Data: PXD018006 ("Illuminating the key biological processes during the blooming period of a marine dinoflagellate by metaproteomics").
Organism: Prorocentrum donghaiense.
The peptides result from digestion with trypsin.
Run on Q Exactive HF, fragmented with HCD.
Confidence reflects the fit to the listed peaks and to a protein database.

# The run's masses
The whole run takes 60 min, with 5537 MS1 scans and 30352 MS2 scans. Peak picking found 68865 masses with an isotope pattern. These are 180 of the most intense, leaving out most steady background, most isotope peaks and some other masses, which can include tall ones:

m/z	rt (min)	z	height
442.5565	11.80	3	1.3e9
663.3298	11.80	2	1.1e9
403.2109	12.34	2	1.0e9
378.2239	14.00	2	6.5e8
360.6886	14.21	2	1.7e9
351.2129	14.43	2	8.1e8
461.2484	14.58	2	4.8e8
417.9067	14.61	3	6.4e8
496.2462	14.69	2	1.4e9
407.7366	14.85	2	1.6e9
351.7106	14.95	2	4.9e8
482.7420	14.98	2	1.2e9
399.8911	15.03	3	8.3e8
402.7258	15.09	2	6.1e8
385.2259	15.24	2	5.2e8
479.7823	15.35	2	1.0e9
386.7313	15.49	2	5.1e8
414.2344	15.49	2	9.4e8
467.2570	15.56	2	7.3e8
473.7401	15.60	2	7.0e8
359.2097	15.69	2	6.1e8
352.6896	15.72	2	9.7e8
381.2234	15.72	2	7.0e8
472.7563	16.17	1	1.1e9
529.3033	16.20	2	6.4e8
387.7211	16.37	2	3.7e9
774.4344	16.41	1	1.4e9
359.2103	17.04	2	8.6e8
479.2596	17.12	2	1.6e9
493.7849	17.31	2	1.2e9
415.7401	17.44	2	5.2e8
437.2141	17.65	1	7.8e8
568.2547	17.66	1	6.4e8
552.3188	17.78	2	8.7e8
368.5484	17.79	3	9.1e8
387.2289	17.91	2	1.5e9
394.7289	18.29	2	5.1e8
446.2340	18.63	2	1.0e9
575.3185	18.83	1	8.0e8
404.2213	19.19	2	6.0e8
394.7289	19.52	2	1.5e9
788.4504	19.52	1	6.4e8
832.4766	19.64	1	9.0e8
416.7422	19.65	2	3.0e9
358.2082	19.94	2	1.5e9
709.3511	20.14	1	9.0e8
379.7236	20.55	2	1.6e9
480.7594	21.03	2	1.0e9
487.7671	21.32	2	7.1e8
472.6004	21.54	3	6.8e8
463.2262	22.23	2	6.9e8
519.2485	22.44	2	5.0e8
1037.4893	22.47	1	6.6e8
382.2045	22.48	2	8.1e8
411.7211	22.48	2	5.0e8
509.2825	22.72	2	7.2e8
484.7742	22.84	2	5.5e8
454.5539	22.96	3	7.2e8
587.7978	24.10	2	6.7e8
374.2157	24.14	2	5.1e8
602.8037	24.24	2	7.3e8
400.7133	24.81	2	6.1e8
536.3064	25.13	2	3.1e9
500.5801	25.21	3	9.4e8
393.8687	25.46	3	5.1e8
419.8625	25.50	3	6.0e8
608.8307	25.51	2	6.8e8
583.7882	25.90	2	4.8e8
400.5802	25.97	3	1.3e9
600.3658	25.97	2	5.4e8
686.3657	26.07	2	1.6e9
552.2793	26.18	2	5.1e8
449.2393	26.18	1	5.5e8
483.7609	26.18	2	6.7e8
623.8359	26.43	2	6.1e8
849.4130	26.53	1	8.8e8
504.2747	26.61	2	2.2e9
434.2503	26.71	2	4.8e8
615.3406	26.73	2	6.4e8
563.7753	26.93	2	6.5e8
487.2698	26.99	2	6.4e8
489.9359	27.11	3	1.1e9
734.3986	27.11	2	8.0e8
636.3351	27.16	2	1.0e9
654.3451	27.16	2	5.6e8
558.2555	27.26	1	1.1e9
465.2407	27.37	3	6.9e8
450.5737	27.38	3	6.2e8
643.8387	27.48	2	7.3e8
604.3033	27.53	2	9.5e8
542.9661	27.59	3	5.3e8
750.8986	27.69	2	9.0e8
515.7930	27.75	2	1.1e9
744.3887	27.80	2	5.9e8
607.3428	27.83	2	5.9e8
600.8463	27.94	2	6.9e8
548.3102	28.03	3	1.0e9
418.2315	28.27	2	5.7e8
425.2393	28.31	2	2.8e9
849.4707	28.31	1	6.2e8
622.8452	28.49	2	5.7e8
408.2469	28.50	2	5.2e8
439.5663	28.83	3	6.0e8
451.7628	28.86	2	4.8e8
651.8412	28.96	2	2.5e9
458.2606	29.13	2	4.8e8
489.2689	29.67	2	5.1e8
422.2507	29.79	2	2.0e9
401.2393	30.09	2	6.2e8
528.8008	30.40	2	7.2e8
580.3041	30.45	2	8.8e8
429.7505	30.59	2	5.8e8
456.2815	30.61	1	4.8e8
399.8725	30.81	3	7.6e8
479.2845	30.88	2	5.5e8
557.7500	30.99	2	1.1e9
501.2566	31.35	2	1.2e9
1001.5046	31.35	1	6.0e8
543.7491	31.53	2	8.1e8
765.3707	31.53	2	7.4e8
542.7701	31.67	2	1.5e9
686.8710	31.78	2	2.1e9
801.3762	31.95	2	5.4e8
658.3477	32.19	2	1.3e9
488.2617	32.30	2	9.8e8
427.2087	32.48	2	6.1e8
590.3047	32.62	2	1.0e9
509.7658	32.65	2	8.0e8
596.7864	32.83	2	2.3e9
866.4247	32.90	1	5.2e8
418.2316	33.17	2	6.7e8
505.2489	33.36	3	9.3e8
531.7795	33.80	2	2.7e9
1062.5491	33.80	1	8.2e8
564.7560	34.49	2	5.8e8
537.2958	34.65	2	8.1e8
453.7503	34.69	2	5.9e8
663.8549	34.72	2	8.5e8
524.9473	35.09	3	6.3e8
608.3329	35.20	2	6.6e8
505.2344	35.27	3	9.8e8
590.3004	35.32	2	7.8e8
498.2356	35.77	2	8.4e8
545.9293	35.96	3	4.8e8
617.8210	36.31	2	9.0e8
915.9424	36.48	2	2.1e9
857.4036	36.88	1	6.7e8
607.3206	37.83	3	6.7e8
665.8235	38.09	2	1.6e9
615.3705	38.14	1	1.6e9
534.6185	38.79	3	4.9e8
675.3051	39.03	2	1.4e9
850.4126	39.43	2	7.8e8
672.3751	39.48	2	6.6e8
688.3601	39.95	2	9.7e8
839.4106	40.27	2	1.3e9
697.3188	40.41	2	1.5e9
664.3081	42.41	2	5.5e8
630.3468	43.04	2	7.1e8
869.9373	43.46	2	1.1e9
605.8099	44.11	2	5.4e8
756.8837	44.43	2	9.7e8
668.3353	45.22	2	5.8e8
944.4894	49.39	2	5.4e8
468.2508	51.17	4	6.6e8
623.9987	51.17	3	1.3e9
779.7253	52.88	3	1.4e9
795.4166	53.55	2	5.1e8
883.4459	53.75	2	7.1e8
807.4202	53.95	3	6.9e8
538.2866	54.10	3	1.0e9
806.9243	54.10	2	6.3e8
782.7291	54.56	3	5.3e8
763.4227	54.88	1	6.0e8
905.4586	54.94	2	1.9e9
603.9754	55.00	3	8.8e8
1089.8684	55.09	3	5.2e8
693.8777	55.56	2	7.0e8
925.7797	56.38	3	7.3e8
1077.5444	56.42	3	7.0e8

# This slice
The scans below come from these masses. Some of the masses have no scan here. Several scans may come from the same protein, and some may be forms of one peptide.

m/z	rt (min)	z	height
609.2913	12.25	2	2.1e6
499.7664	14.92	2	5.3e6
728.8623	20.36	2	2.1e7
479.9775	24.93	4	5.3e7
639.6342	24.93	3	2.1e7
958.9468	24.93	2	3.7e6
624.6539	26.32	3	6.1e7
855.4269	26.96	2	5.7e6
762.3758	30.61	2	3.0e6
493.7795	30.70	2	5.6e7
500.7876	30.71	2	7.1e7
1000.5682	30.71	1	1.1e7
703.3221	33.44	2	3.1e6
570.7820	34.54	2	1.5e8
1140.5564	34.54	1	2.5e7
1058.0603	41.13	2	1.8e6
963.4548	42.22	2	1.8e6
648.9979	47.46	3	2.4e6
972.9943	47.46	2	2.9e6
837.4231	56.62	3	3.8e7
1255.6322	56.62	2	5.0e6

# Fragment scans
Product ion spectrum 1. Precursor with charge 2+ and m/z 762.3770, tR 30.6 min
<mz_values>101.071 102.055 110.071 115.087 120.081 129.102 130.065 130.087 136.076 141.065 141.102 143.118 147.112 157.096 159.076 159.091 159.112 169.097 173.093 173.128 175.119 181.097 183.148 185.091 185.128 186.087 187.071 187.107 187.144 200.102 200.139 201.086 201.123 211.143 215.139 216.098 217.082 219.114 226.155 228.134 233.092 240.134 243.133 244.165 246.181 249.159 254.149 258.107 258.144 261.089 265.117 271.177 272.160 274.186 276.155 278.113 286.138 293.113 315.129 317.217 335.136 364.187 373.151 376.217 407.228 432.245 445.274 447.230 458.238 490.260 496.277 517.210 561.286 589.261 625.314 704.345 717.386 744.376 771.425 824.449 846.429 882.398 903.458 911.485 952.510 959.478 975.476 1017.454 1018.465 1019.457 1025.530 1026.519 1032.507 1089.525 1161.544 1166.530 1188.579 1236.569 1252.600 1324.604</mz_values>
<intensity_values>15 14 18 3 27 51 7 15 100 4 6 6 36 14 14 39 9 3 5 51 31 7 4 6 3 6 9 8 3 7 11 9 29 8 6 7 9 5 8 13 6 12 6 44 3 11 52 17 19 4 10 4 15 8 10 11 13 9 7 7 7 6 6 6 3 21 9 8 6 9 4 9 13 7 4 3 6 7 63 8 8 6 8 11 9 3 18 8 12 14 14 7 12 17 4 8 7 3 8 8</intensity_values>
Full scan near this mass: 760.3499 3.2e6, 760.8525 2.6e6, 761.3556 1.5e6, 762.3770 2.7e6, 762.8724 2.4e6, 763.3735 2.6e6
Candidates, best first:
#1 ASLYNGM[Oxidation]PLEGVEK | very likely
Fragment matches: y1+ at 147.112, y2+ at 276.155, y4+ at 432.245, y5+ at 561.286, y7+ at 771.425, y9+ at 975.476, y10+ at 1089.525, b2+ at 159.076, b3+ at 272.160, y1-H2O+ at 129.102, y1-NH3+ at 130.087, y2-H2O+ at 258.144, y9-CH4SO+ at 911.485, y10-CH4SO+ at 1025.530, b2-H2O+ at 141.065, b3-H2O+ at 254.149, b6-NH3+ at 589.261, a3+ at 244.165, internal-EGV at 286.138, internal-YNG at 335.136, internal-SLY at 364.187, internal-PLEGV at 496.277, internal-PLEGVE at 625.314, imm E at 102.055, imm Y at 136.076

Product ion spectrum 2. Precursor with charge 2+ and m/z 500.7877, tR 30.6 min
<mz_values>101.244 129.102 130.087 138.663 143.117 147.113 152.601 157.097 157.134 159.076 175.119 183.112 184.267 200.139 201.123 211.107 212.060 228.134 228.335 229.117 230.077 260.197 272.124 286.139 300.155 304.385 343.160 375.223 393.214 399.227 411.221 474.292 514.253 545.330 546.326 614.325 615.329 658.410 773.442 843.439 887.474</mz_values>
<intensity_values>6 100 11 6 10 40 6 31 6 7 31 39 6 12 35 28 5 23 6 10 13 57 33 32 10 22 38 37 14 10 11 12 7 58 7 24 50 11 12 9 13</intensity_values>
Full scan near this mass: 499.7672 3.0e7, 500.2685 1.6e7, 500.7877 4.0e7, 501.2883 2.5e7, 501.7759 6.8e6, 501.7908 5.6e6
Candidates, best first:
#1 LNDIAVDLK | near certain
Fragment matches: y1+ at 147.113, y2+ at 260.197, y3+ at 375.223, y4+ at 474.292, y5+ at 545.330, y6+ at 658.410, y7+ at 773.442, y8+ at 887.474, b2+ at 228.134, b3+ at 343.160, y1-H2O+ at 129.102, y1-NH3+ at 130.087, b2-NH3+ at 211.107, a2+ at 200.139, internal-AVD at 286.139, internal-DIA at 300.155, internal-DIAV at 399.227

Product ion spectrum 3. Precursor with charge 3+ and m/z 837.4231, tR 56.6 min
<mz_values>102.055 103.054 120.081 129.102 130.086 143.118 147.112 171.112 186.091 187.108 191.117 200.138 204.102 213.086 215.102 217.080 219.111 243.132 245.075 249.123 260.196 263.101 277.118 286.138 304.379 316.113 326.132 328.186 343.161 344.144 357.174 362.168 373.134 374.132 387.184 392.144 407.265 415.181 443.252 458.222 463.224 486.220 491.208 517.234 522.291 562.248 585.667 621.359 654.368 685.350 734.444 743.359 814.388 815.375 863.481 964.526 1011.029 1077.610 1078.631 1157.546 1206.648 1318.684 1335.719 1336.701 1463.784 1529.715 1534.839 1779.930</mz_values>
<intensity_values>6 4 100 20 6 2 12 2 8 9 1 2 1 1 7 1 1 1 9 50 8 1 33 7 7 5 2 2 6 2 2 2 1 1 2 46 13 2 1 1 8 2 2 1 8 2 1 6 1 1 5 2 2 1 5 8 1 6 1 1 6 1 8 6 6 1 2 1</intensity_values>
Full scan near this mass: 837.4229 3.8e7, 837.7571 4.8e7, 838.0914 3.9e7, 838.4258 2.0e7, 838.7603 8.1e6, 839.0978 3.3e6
Candidates, best first:
#1 FEDVAGIDEAKEELTEIVDFLK | near certain
Fragment matches: y1+ at 147.112, y2+ at 260.196, y3+ at 407.265, y4+ at 522.291, y5+ at 621.359, y6+ at 734.444, y7+ at 863.481, y8+ at 964.526, y9+ at 1077.610, y10+ at 1206.648, y11+ at 1335.719, y12+ at 1463.784, y13+ at 1534.839, b2+ at 277.118, b3+ at 392.144, b4+ at 491.208, b5+ at 562.248, y1-H2O+ at 129.102, y1-NH3+ at 130.086, y11-NH3+ at 1318.684, b3-H2O+ at 374.132, b11-H2O+ at 1157.546, b14-NH3+ at 1529.715, b15-H2O++ at 815.375, a2+ at 249.123, internal-VA-CO at 143.118, internal-VA at 171.112, internal-DV-CO at 187.108, internal-AK at 200.138, internal-DV at 215.102, internal-ED-CO at 217.080, internal-EL at 243.132, internal-ED at 245.075, internal-DF at 263.101, internal-DVA at 286.138, internal-DEA at 316.113, internal-EDV-H2O at 326.132, internal-IVD at 328.186, internal-DVAG at 343.161, internal-EDV at 344.144, internal-AGID at 357.174, internal-VDF at 362.168, internal-KEE at 387.184, internal-EDVA at 415.181, internal-EAKE at 458.222, imm E at 102.055, imm F at 120.081

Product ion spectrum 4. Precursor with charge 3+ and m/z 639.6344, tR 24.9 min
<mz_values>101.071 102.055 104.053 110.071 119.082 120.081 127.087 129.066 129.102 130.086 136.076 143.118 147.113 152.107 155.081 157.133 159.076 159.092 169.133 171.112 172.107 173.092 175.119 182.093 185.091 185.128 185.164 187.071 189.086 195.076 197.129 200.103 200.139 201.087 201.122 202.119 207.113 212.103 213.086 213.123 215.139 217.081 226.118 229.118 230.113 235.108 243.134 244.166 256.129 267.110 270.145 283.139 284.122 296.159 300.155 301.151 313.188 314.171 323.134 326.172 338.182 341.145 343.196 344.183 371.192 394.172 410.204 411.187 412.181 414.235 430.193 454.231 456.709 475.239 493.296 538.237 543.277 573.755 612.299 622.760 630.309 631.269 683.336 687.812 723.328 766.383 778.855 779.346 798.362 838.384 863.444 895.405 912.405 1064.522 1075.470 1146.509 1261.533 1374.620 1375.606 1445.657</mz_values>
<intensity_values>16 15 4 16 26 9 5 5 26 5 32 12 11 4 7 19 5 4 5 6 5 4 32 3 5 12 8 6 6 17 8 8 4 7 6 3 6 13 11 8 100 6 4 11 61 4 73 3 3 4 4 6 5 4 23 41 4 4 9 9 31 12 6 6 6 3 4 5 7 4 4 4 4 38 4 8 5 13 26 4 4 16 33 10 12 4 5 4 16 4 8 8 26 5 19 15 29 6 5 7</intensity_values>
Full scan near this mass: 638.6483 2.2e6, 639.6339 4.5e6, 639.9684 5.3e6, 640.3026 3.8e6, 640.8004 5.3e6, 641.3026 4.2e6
Candidates, best first:
#1 LETQAIDAYNDAHHYR | near certain
Fragment matches: y1+ at 175.119, y2+ at 338.182, y3+ at 475.239, y4+ at 612.299, y5+ at 683.336, y6+ at 798.362, y7+ at 912.405, y7++ at 456.709, y8+ at 1075.470, y8++ at 538.237, y9+ at 1146.509, y9++ at 573.755, y10+ at 1261.533, y10++ at 631.269, y11+ at 1374.620, y11++ at 687.812, y12+ at 1445.657, y12++ at 723.328, b2+ at 243.134, b3+ at 344.183, b5+ at 543.277, y10-NH3++ at 622.760, b3-H2O+ at 326.172, b4-H2O+ at 454.231, a2+ at 215.139, internal-AI-CO at 157.133, internal-DA-CO at 159.076, internal-QA-CO at 172.107, internal-AI at 185.128, internal-DA at 187.071, internal-QA at 200.103, internal-ID-CO at 201.122, internal-TQ-CO at 202.119, internal-AY-CO at 207.113, internal-TQ-H2O at 212.103, internal-ID at 229.118, internal-TQ at 230.113, internal-AY at 235.108, internal-TQA-H2O at 283.139, internal-AID at 300.155, internal-TQA at 301.151, internal-QAI at 313.188, internal-AIDA at 371.192, internal-TQAI at 414.235, internal-ETQA at 430.193, imm Q at 101.071, imm E at 102.055, imm H at 110.071, imm Y at 136.076

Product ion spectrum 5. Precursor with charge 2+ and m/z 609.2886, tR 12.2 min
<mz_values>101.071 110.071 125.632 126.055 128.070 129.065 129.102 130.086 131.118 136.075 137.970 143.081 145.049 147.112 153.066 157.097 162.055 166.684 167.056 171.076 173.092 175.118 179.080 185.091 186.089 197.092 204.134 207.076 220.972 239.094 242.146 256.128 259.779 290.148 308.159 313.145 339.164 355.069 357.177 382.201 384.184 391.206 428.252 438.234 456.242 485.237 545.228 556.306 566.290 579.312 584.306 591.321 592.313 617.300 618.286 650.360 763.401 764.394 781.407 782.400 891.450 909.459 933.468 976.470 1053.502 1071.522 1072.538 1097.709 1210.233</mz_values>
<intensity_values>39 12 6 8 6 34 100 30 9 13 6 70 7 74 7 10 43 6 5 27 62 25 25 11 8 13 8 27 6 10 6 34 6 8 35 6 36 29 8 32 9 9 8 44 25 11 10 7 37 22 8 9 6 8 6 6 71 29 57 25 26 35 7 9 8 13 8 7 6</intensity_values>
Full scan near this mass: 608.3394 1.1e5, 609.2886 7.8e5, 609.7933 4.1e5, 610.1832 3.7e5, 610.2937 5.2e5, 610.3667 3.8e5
Candidates, best first: none found

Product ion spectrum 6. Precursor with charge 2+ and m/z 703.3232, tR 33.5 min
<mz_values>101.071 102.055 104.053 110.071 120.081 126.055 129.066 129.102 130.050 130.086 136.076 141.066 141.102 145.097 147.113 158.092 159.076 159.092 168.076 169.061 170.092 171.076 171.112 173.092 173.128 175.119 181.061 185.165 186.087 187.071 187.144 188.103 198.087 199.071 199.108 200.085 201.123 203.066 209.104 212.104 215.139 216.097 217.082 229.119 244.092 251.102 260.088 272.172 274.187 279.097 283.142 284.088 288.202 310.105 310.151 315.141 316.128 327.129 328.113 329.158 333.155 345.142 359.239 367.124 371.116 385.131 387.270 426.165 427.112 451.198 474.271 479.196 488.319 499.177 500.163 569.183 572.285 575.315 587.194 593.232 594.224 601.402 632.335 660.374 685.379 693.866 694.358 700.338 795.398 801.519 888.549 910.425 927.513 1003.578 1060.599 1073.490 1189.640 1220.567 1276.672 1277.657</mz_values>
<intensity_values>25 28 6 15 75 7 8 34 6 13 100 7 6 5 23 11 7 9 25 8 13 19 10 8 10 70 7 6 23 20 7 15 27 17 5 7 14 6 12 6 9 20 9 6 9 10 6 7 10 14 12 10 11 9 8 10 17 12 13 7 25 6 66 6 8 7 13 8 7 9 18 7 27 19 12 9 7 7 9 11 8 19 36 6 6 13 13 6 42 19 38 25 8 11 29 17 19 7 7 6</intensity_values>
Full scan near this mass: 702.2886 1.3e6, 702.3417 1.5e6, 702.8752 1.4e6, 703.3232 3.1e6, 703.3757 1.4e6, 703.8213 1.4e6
Candidates, best first: no confident match

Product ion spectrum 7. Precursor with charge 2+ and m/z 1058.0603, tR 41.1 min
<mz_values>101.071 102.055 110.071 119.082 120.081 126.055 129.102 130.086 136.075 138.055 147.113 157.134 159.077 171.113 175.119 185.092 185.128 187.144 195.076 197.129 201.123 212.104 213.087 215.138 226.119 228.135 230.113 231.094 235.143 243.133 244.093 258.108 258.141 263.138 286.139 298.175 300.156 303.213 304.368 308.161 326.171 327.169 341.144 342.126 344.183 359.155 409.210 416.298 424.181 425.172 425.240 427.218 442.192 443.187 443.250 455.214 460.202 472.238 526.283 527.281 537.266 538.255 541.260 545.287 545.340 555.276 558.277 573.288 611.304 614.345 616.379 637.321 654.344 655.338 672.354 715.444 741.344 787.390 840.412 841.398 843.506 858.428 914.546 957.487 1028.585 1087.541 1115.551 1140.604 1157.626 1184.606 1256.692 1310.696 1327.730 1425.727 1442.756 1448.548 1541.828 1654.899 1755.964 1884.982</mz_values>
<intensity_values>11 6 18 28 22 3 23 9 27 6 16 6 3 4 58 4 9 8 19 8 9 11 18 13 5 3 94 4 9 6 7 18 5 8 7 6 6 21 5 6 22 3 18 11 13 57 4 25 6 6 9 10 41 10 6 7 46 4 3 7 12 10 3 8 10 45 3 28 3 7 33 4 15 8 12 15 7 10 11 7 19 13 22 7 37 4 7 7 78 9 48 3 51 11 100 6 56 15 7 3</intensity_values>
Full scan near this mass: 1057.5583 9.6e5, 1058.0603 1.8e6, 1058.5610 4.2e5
Candidates, best first: no confident match

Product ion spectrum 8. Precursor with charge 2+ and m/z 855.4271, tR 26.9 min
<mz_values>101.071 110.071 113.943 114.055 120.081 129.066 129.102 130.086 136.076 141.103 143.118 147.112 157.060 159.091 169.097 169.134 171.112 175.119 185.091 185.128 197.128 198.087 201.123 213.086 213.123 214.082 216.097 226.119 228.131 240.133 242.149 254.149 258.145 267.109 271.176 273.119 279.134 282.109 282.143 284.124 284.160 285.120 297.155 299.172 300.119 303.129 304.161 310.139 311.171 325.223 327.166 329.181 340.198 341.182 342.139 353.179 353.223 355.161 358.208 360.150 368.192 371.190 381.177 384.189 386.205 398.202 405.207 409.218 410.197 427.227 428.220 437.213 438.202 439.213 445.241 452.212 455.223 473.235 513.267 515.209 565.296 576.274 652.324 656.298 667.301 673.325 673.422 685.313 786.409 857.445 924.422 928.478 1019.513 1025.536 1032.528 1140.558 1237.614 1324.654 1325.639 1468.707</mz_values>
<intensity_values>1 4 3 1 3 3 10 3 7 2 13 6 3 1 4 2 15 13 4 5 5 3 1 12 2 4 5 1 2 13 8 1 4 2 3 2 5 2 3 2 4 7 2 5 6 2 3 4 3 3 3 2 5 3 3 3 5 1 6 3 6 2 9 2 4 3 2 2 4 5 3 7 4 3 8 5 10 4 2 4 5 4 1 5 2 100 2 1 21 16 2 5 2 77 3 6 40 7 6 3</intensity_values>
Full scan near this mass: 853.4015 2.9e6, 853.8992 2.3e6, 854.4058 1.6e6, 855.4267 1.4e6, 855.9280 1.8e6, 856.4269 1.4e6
Candidates, best first:
#1 GLAGSSPDPAALPGNTER | near certain
Fragment matches: y1+ at 175.119, y2+ at 304.161, y3+ at 405.207, y5+ at 576.274, y6+ at 673.325, y7+ at 786.409, y8+ at 857.445, y9+ at 928.478, y10+ at 1025.536, y10++ at 513.267, y11+ at 1140.558, y12+ at 1237.614, y13+ at 1324.654, y15+ at 1468.707, b2+ at 171.112, b3+ at 242.149, b4+ at 299.172, b5+ at 386.205, b6+ at 473.235, b8+ at 685.313, y6-NH3+ at 656.298, b5-H2O+ at 368.192, b6-H2O+ at 455.223, b8-H2O+ at 667.301, b12-H2O+ at 1019.513, a2+ at 143.118, a4+ at 271.176, a5+ at 358.208, a6+ at 445.241, internal-AG-CO at 101.071, internal-AG at 129.066, internal-PA-CO at 141.103, internal-PA at 169.097, internal-SP at 185.091, internal-LA at 185.128, internal-NT-H2O at 198.087, internal-PD at 213.086, internal-NT at 216.097, internal-PAA at 240.133, internal-GNT at 273.119, internal-SPD-H2O at 282.109, internal-DPA at 284.124, internal-SPD at 300.119, internal-AGSS at 303.129, internal-PDP at 310.139, internal-LAGS at 329.181, internal-DPAA at 355.161, internal-PDPA at 381.177, internal-PDPAA at 452.212, internal-PDPAAL at 565.296

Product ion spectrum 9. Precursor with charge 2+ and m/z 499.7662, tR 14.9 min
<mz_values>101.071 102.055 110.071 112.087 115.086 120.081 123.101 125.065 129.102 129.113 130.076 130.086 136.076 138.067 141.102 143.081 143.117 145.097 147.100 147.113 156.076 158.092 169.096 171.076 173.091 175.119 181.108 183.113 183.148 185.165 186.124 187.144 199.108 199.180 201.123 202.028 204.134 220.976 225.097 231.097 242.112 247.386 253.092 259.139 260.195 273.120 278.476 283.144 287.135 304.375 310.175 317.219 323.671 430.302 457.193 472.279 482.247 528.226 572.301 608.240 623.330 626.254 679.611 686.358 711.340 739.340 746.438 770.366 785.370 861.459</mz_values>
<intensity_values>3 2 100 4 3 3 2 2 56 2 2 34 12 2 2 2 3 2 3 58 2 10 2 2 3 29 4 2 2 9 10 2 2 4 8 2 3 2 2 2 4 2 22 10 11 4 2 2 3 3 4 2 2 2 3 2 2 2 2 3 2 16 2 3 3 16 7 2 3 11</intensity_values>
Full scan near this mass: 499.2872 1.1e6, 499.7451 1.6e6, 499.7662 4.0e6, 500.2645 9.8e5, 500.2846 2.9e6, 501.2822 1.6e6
Candidates, best first:
#1 HDSTQGLIK | very likely
Fragment matches: y1+ at 147.113, y2+ at 260.195, y4+ at 430.302, y7+ at 746.438, y8+ at 861.459, b2+ at 253.092, b6+ at 626.254, b7+ at 739.340, y1-H2O+ at 129.102, y1-NH3+ at 130.086, b6-H2O+ at 608.240, a2+ at 225.097, a7+ at 711.340, internal-TQG at 287.135, imm Q at 101.071, imm H at 110.071

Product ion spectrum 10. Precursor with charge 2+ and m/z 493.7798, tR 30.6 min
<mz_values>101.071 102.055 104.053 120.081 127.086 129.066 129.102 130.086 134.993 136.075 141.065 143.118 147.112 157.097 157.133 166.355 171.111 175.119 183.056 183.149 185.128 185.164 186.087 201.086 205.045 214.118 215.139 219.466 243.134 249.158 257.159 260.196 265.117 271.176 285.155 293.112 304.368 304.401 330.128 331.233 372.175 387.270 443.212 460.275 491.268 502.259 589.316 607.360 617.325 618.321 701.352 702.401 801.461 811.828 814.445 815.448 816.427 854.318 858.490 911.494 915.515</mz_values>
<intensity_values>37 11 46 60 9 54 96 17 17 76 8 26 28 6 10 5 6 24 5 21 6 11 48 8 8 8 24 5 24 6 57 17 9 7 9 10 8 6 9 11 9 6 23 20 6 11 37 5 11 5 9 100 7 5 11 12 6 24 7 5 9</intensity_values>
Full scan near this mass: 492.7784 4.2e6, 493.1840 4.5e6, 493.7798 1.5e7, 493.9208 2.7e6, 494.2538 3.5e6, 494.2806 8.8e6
Candidates, best first:
#1 AGGVLEEALK | near certain
Fragment matches: y1+ at 147.112, y2+ at 260.196, y3+ at 331.233, y4+ at 460.275, y5+ at 589.316, y6+ at 702.401, y7+ at 801.461, y8+ at 858.490, y9+ at 915.515, b2+ at 129.066, b3+ at 186.087, b4+ at 285.155, y1-H2O+ at 129.102, y1-NH3+ at 130.086, a2+ at 101.071, a4+ at 257.159, internal-GGV at 214.118, internal-EEA at 330.128, internal-LEE at 372.175, internal-LEEA at 443.212, imm E at 102.055

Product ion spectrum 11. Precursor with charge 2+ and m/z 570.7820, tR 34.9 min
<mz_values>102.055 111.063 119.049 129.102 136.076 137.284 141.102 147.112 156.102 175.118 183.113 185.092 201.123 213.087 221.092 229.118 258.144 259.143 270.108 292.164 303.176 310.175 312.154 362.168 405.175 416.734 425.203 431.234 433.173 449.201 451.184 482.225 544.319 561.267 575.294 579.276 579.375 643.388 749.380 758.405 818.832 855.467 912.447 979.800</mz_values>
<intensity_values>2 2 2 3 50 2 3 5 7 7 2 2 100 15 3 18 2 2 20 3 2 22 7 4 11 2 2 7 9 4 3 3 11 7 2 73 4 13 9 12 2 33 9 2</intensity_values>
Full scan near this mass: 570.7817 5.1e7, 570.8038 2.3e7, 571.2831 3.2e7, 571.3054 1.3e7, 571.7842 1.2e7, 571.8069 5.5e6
Candidates, best first:
#1 DIYGIPGDYK | near certain
Fragment matches: y1+ at 147.112, y2+ at 310.175, y3+ at 425.203, y4+ at 482.225, y5+ at 579.276, y7+ at 749.380, y8+ at 912.447, b2+ at 229.118, b4+ at 449.201, y1-H2O+ at 129.102, y2-H2O+ at 292.164, y5-H2O+ at 561.267, a2+ at 201.123, internal-YG at 221.092, internal-PGD at 270.108, internal-PGDY at 433.173, imm Y at 136.076

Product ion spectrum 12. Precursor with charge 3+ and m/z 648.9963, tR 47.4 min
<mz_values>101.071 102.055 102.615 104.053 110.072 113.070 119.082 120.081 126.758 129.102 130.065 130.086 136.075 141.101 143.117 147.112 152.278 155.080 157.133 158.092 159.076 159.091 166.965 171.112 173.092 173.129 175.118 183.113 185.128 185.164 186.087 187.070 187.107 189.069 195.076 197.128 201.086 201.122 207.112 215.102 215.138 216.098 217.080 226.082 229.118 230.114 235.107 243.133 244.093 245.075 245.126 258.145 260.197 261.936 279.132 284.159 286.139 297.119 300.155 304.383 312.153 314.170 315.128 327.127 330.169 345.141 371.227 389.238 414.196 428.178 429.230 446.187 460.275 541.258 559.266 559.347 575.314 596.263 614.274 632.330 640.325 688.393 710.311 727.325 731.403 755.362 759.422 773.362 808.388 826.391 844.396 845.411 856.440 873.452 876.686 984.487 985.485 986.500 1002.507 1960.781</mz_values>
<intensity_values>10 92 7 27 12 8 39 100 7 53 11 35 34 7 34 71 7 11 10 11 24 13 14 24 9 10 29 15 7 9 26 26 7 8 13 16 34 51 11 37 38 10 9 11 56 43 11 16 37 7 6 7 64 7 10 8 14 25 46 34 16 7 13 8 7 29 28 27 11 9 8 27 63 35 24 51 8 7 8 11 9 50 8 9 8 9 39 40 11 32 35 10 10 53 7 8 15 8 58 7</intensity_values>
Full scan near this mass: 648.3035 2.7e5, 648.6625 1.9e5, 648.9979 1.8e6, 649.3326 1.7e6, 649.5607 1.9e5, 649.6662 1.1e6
Candidates, best first:
#1 TQDTLVDAVENAEVAEIK | near certain
Fragment matches: y1+ at 147.112, y2+ at 260.197, y3+ at 389.238, y4+ at 460.275, y5+ at 559.347, y6+ at 688.393, y7+ at 759.422, y8+ at 873.452, y9+ at 1002.507, b2+ at 230.114, b3+ at 345.141, b4+ at 446.187, b5+ at 559.266, b7+ at 773.362, b8+ at 844.396, y1-H2O+ at 129.102, y1-NH3+ at 130.086, y3-H2O+ at 371.227, y8-NH3+ at 856.440, y9-H2O+ at 984.487, y9-NH3+ at 985.485, b3-H2O+ at 327.127, b4-H2O+ at 428.178, b5-H2O+ at 541.258, b6-H2O+ at 640.325, b7-H2O+ at 755.362, b8-H2O+ at 826.391, internal-VDA at 286.139, internal-ENA-H2O at 297.119, internal-AVE at 300.155, internal-AEI at 314.170, internal-ENA at 315.128, internal-AVEN at 414.196, internal-DTLV at 429.230, imm Q at 101.071, imm E at 102.055

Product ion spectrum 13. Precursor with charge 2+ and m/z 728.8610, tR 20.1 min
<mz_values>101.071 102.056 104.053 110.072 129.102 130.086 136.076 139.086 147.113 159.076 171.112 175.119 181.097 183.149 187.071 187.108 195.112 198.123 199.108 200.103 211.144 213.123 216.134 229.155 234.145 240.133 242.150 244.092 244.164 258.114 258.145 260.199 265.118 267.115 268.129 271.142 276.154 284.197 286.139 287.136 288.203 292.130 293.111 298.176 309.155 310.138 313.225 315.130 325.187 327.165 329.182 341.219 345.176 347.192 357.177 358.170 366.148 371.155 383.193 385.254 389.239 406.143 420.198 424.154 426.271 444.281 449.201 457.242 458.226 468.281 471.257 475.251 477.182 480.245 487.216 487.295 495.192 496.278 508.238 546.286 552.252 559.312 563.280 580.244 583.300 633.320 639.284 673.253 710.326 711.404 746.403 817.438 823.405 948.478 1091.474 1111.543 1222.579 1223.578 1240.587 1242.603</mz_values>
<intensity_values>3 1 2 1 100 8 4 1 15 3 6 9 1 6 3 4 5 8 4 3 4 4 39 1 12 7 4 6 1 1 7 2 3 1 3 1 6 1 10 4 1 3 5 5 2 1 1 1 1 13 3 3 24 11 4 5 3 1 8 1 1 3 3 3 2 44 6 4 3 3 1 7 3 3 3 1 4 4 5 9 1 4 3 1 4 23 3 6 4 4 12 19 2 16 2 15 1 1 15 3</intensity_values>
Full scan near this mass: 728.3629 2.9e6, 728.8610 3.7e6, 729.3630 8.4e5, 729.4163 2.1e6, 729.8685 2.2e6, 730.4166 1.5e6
Candidates, best first:
#1 SKEYM[Oxidation]AIAAQAEK at M+1 | near certain
Fragment matches: y1+ at 147.113, y2+ at 276.154, y3+ at 347.192, y4+ at 475.251, y5+ at 546.286, y9+ at 948.478, y10+ at 1111.543, y11+ at 1240.587, b2+ at 216.134, b3+ at 345.176, b4+ at 508.238, b7++ at 420.198, y1-H2O+ at 129.102, y1-NH3+ at 130.086, y2-H2O+ at 258.145, y3-H2O+ at 329.182, y4-H2O+ at 457.242, y4-NH3+ at 458.226, y11-H2O+ at 1222.579, b2-H2O+ at 198.123, b2-NH3+ at 199.108, b3-H2O+ at 327.165, a4+ at 480.245, internal-AAQ at 271.142, imm Q at 101.071, imm E at 102.056, imm M at 104.053, imm Y at 136.076, y11-H2O+ isotope at 1223.578

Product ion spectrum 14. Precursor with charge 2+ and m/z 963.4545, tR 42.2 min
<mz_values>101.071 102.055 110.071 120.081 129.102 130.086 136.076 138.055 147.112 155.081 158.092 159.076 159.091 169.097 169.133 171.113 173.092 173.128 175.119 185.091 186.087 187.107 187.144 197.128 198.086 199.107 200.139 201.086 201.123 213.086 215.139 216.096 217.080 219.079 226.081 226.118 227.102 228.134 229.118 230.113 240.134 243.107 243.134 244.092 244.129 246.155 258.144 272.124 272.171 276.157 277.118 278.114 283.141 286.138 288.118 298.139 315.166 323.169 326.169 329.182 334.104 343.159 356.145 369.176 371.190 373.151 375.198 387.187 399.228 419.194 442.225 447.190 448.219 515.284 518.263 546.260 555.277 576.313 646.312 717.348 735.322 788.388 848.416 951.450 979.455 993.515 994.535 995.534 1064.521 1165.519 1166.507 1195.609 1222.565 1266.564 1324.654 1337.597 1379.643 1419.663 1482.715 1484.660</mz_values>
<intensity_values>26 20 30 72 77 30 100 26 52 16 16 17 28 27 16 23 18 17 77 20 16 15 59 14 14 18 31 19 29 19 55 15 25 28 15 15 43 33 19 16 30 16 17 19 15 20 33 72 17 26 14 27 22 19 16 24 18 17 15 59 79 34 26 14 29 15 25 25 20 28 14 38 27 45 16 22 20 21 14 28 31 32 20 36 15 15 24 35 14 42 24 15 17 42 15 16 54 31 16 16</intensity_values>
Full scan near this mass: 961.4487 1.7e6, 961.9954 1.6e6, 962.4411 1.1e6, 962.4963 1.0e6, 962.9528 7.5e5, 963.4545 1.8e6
Candidates, best first:
#1 AM[Oxidation]DLILTGDMLSASDAER at M+1 | very likely
Fragment matches: y1+ at 175.119, y3+ at 375.198, y7+ at 735.322, y8+ at 848.416, y9+ at 979.455, b2+ at 219.079, b3+ at 334.104, b4+ at 447.190, y1-NH3+ at 158.092, b2-CH4SO+ at 155.081, a4+ at 419.194, imm E at 102.055

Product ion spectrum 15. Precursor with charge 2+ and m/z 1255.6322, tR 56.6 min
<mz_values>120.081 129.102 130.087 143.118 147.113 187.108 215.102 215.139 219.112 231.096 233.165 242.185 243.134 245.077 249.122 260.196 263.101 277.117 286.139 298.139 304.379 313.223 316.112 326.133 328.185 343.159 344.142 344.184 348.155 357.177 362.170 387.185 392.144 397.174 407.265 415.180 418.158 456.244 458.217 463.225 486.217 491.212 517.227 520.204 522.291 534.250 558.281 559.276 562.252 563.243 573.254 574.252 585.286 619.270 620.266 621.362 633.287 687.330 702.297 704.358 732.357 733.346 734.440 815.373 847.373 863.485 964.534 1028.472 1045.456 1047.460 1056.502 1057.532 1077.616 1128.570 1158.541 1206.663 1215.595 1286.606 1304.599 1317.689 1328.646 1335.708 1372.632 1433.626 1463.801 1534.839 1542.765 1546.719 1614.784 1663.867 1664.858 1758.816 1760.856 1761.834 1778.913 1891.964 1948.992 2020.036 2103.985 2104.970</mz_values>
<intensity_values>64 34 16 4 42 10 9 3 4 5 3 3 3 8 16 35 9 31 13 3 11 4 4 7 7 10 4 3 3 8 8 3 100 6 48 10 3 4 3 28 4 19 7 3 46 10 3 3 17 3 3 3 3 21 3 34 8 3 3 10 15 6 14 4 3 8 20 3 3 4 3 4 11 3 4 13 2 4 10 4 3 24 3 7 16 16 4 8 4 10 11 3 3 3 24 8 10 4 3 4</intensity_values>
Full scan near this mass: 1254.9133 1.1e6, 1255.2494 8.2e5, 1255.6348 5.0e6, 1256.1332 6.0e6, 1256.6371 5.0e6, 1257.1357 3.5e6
The same neutral mass as scan 3, in a different charge state and at about the same time. Recurring here: that scan's y6+, y7+, y8+, y9+, y10+, y11+, y12+ and y13+.
Candidates, best first:
#1 FEDVAGIDEAKEELTEIVDFLK | near certain
Fragment matches: y1+ at 147.113, y2+ at 260.196, y3+ at 407.265, y4+ at 522.291, y5+ at 621.362, y6+ at 734.440, y7+ at 863.485, y8+ at 964.534, y9+ at 1077.616, y10+ at 1206.663, y11+ at 1335.708, y12+ at 1463.801, y13+ at 1534.839, y14+ at 1663.867, y15+ at 1778.913, y16+ at 1891.964, y17+ at 1948.992, y18+ at 2020.036, b2+ at 277.117, b3+ at 392.144, b4+ at 491.212, b5+ at 562.252, b6+ at 619.270, b7+ at 732.357, b8+ at 847.373, b10+ at 1047.460, b12+ at 1304.599, b13+ at 1433.626, b14+ at 1546.719, b19+ at 2103.985, y1-H2O+ at 129.102, y1-NH3+ at 130.087, y2-H2O+ at 242.185, y11-H2O+ at 1317.689, b11-NH3+ at 1158.541, b12-H2O+ at 1286.606, b15-H2O++ at 815.373, b16-H2O+ at 1758.816, a2+ at 249.122, a7+ at 704.358, internal-DV-CO at 187.108, internal-DV at 215.102, internal-LT at 215.139, internal-TE at 231.096, internal-EL at 243.134, internal-ED at 245.077, internal-DF at 263.101, internal-DVA at 286.139, internal-DEA at 316.112, internal-EDV-H2O at 326.133, internal-IVD at 328.185, internal-DVAG at 343.159, internal-EDV at 344.142, internal-AGID at 357.177, internal-VDF at 362.170, internal-KEE at 387.185, internal-EDVA at 415.180, imm F at 120.081, y14+ isotope at 1664.858

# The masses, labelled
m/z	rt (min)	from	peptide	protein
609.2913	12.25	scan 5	unassigned	-
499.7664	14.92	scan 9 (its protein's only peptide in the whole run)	HDSTQGLIK	Uncharacterized protein (A0ABN9PHF6) (rests on one peptide)
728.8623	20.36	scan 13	SKEYM[Oxidation]AIAAQAEK at M+1	a variant or close relative of phosphoserine transaminase (A0ABN9XR52)
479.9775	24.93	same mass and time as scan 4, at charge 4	LETQAIDAYNDAHHYR	RNase H type-1 domain-containing protein (A0ABN9VN28)
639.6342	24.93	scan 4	LETQAIDAYNDAHHYR	RNase H type-1 domain-containing protein (A0ABN9VN28)
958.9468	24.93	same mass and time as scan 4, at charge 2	LETQAIDAYNDAHHYR	RNase H type-1 domain-containing protein (A0ABN9VN28)
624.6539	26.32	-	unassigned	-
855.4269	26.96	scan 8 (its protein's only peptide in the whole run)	GLAGSSPDPAALPGNTER	GST N-terminal domain-containing protein (A0ABN9UQB4) (rests on one peptide)
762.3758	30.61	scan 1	ASLYNGM[Oxidation]PLEGVEK	phosphoserine transaminase (A0ABN9XR52)
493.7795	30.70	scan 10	AGGVLEEALK	Enoyl-CoA hydratase (A0ABN9SC49)
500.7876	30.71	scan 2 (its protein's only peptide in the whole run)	LNDIAVDLK	CCT-eta (A0ABN9WXP4) (rests on one peptide)
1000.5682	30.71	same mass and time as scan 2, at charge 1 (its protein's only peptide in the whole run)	LNDIAVDLK	CCT-eta (A0ABN9WXP4) (rests on one peptide)
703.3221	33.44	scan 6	unassigned	-
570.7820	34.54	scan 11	DIYGIPGDYK	phosphoserine transaminase (A0ABN9XR52)
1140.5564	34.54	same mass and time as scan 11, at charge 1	DIYGIPGDYK	phosphoserine transaminase (A0ABN9XR52)
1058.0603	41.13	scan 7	unassigned	-
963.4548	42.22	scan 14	AM[Oxidation]DLILTGDMLSASDAER at M+1	Enoyl-CoA hydratase (A0ABN9SC49)
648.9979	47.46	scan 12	TQDTLVDAVENAEVAEIK	RNase H type-1 domain-containing protein (A0ABN9VN28)
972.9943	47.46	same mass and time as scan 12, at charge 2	TQDTLVDAVENAEVAEIK	RNase H type-1 domain-containing protein (A0ABN9VN28)
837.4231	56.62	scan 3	FEDVAGIDEAKEELTEIVDFLK	AAA+ ATPase domain-containing protein (A0ABN9T4C9)
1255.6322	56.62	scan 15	FEDVAGIDEAKEELTEIVDFLK	AAA+ ATPase domain-containing protein (A0ABN9T4C9)

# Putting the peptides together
- Scans 1, 11 and 13: 3 peptides of phosphoserine transaminase (PCOR1329_LOCUS79045, A0ABN9XR52, Prorocentrum cordatum) or of its close relatives.
- Scans 4 and 12: 2 peptides of RNase H type-1 domain-containing protein (PCOR1329_LOCUS58942, A0ABN9VN28, Prorocentrum cordatum). These scans cover residues 1033-1050 and 1076-1091 of its 1112 residues.
- Scans 10 and 14: 2 peptides of Enoyl-CoA hydratase (PCOR1329_LOCUS27885, A0ABN9SC49, Prorocentrum cordatum). These scans cover residues 84-101 and 111-120 of its 154 residues.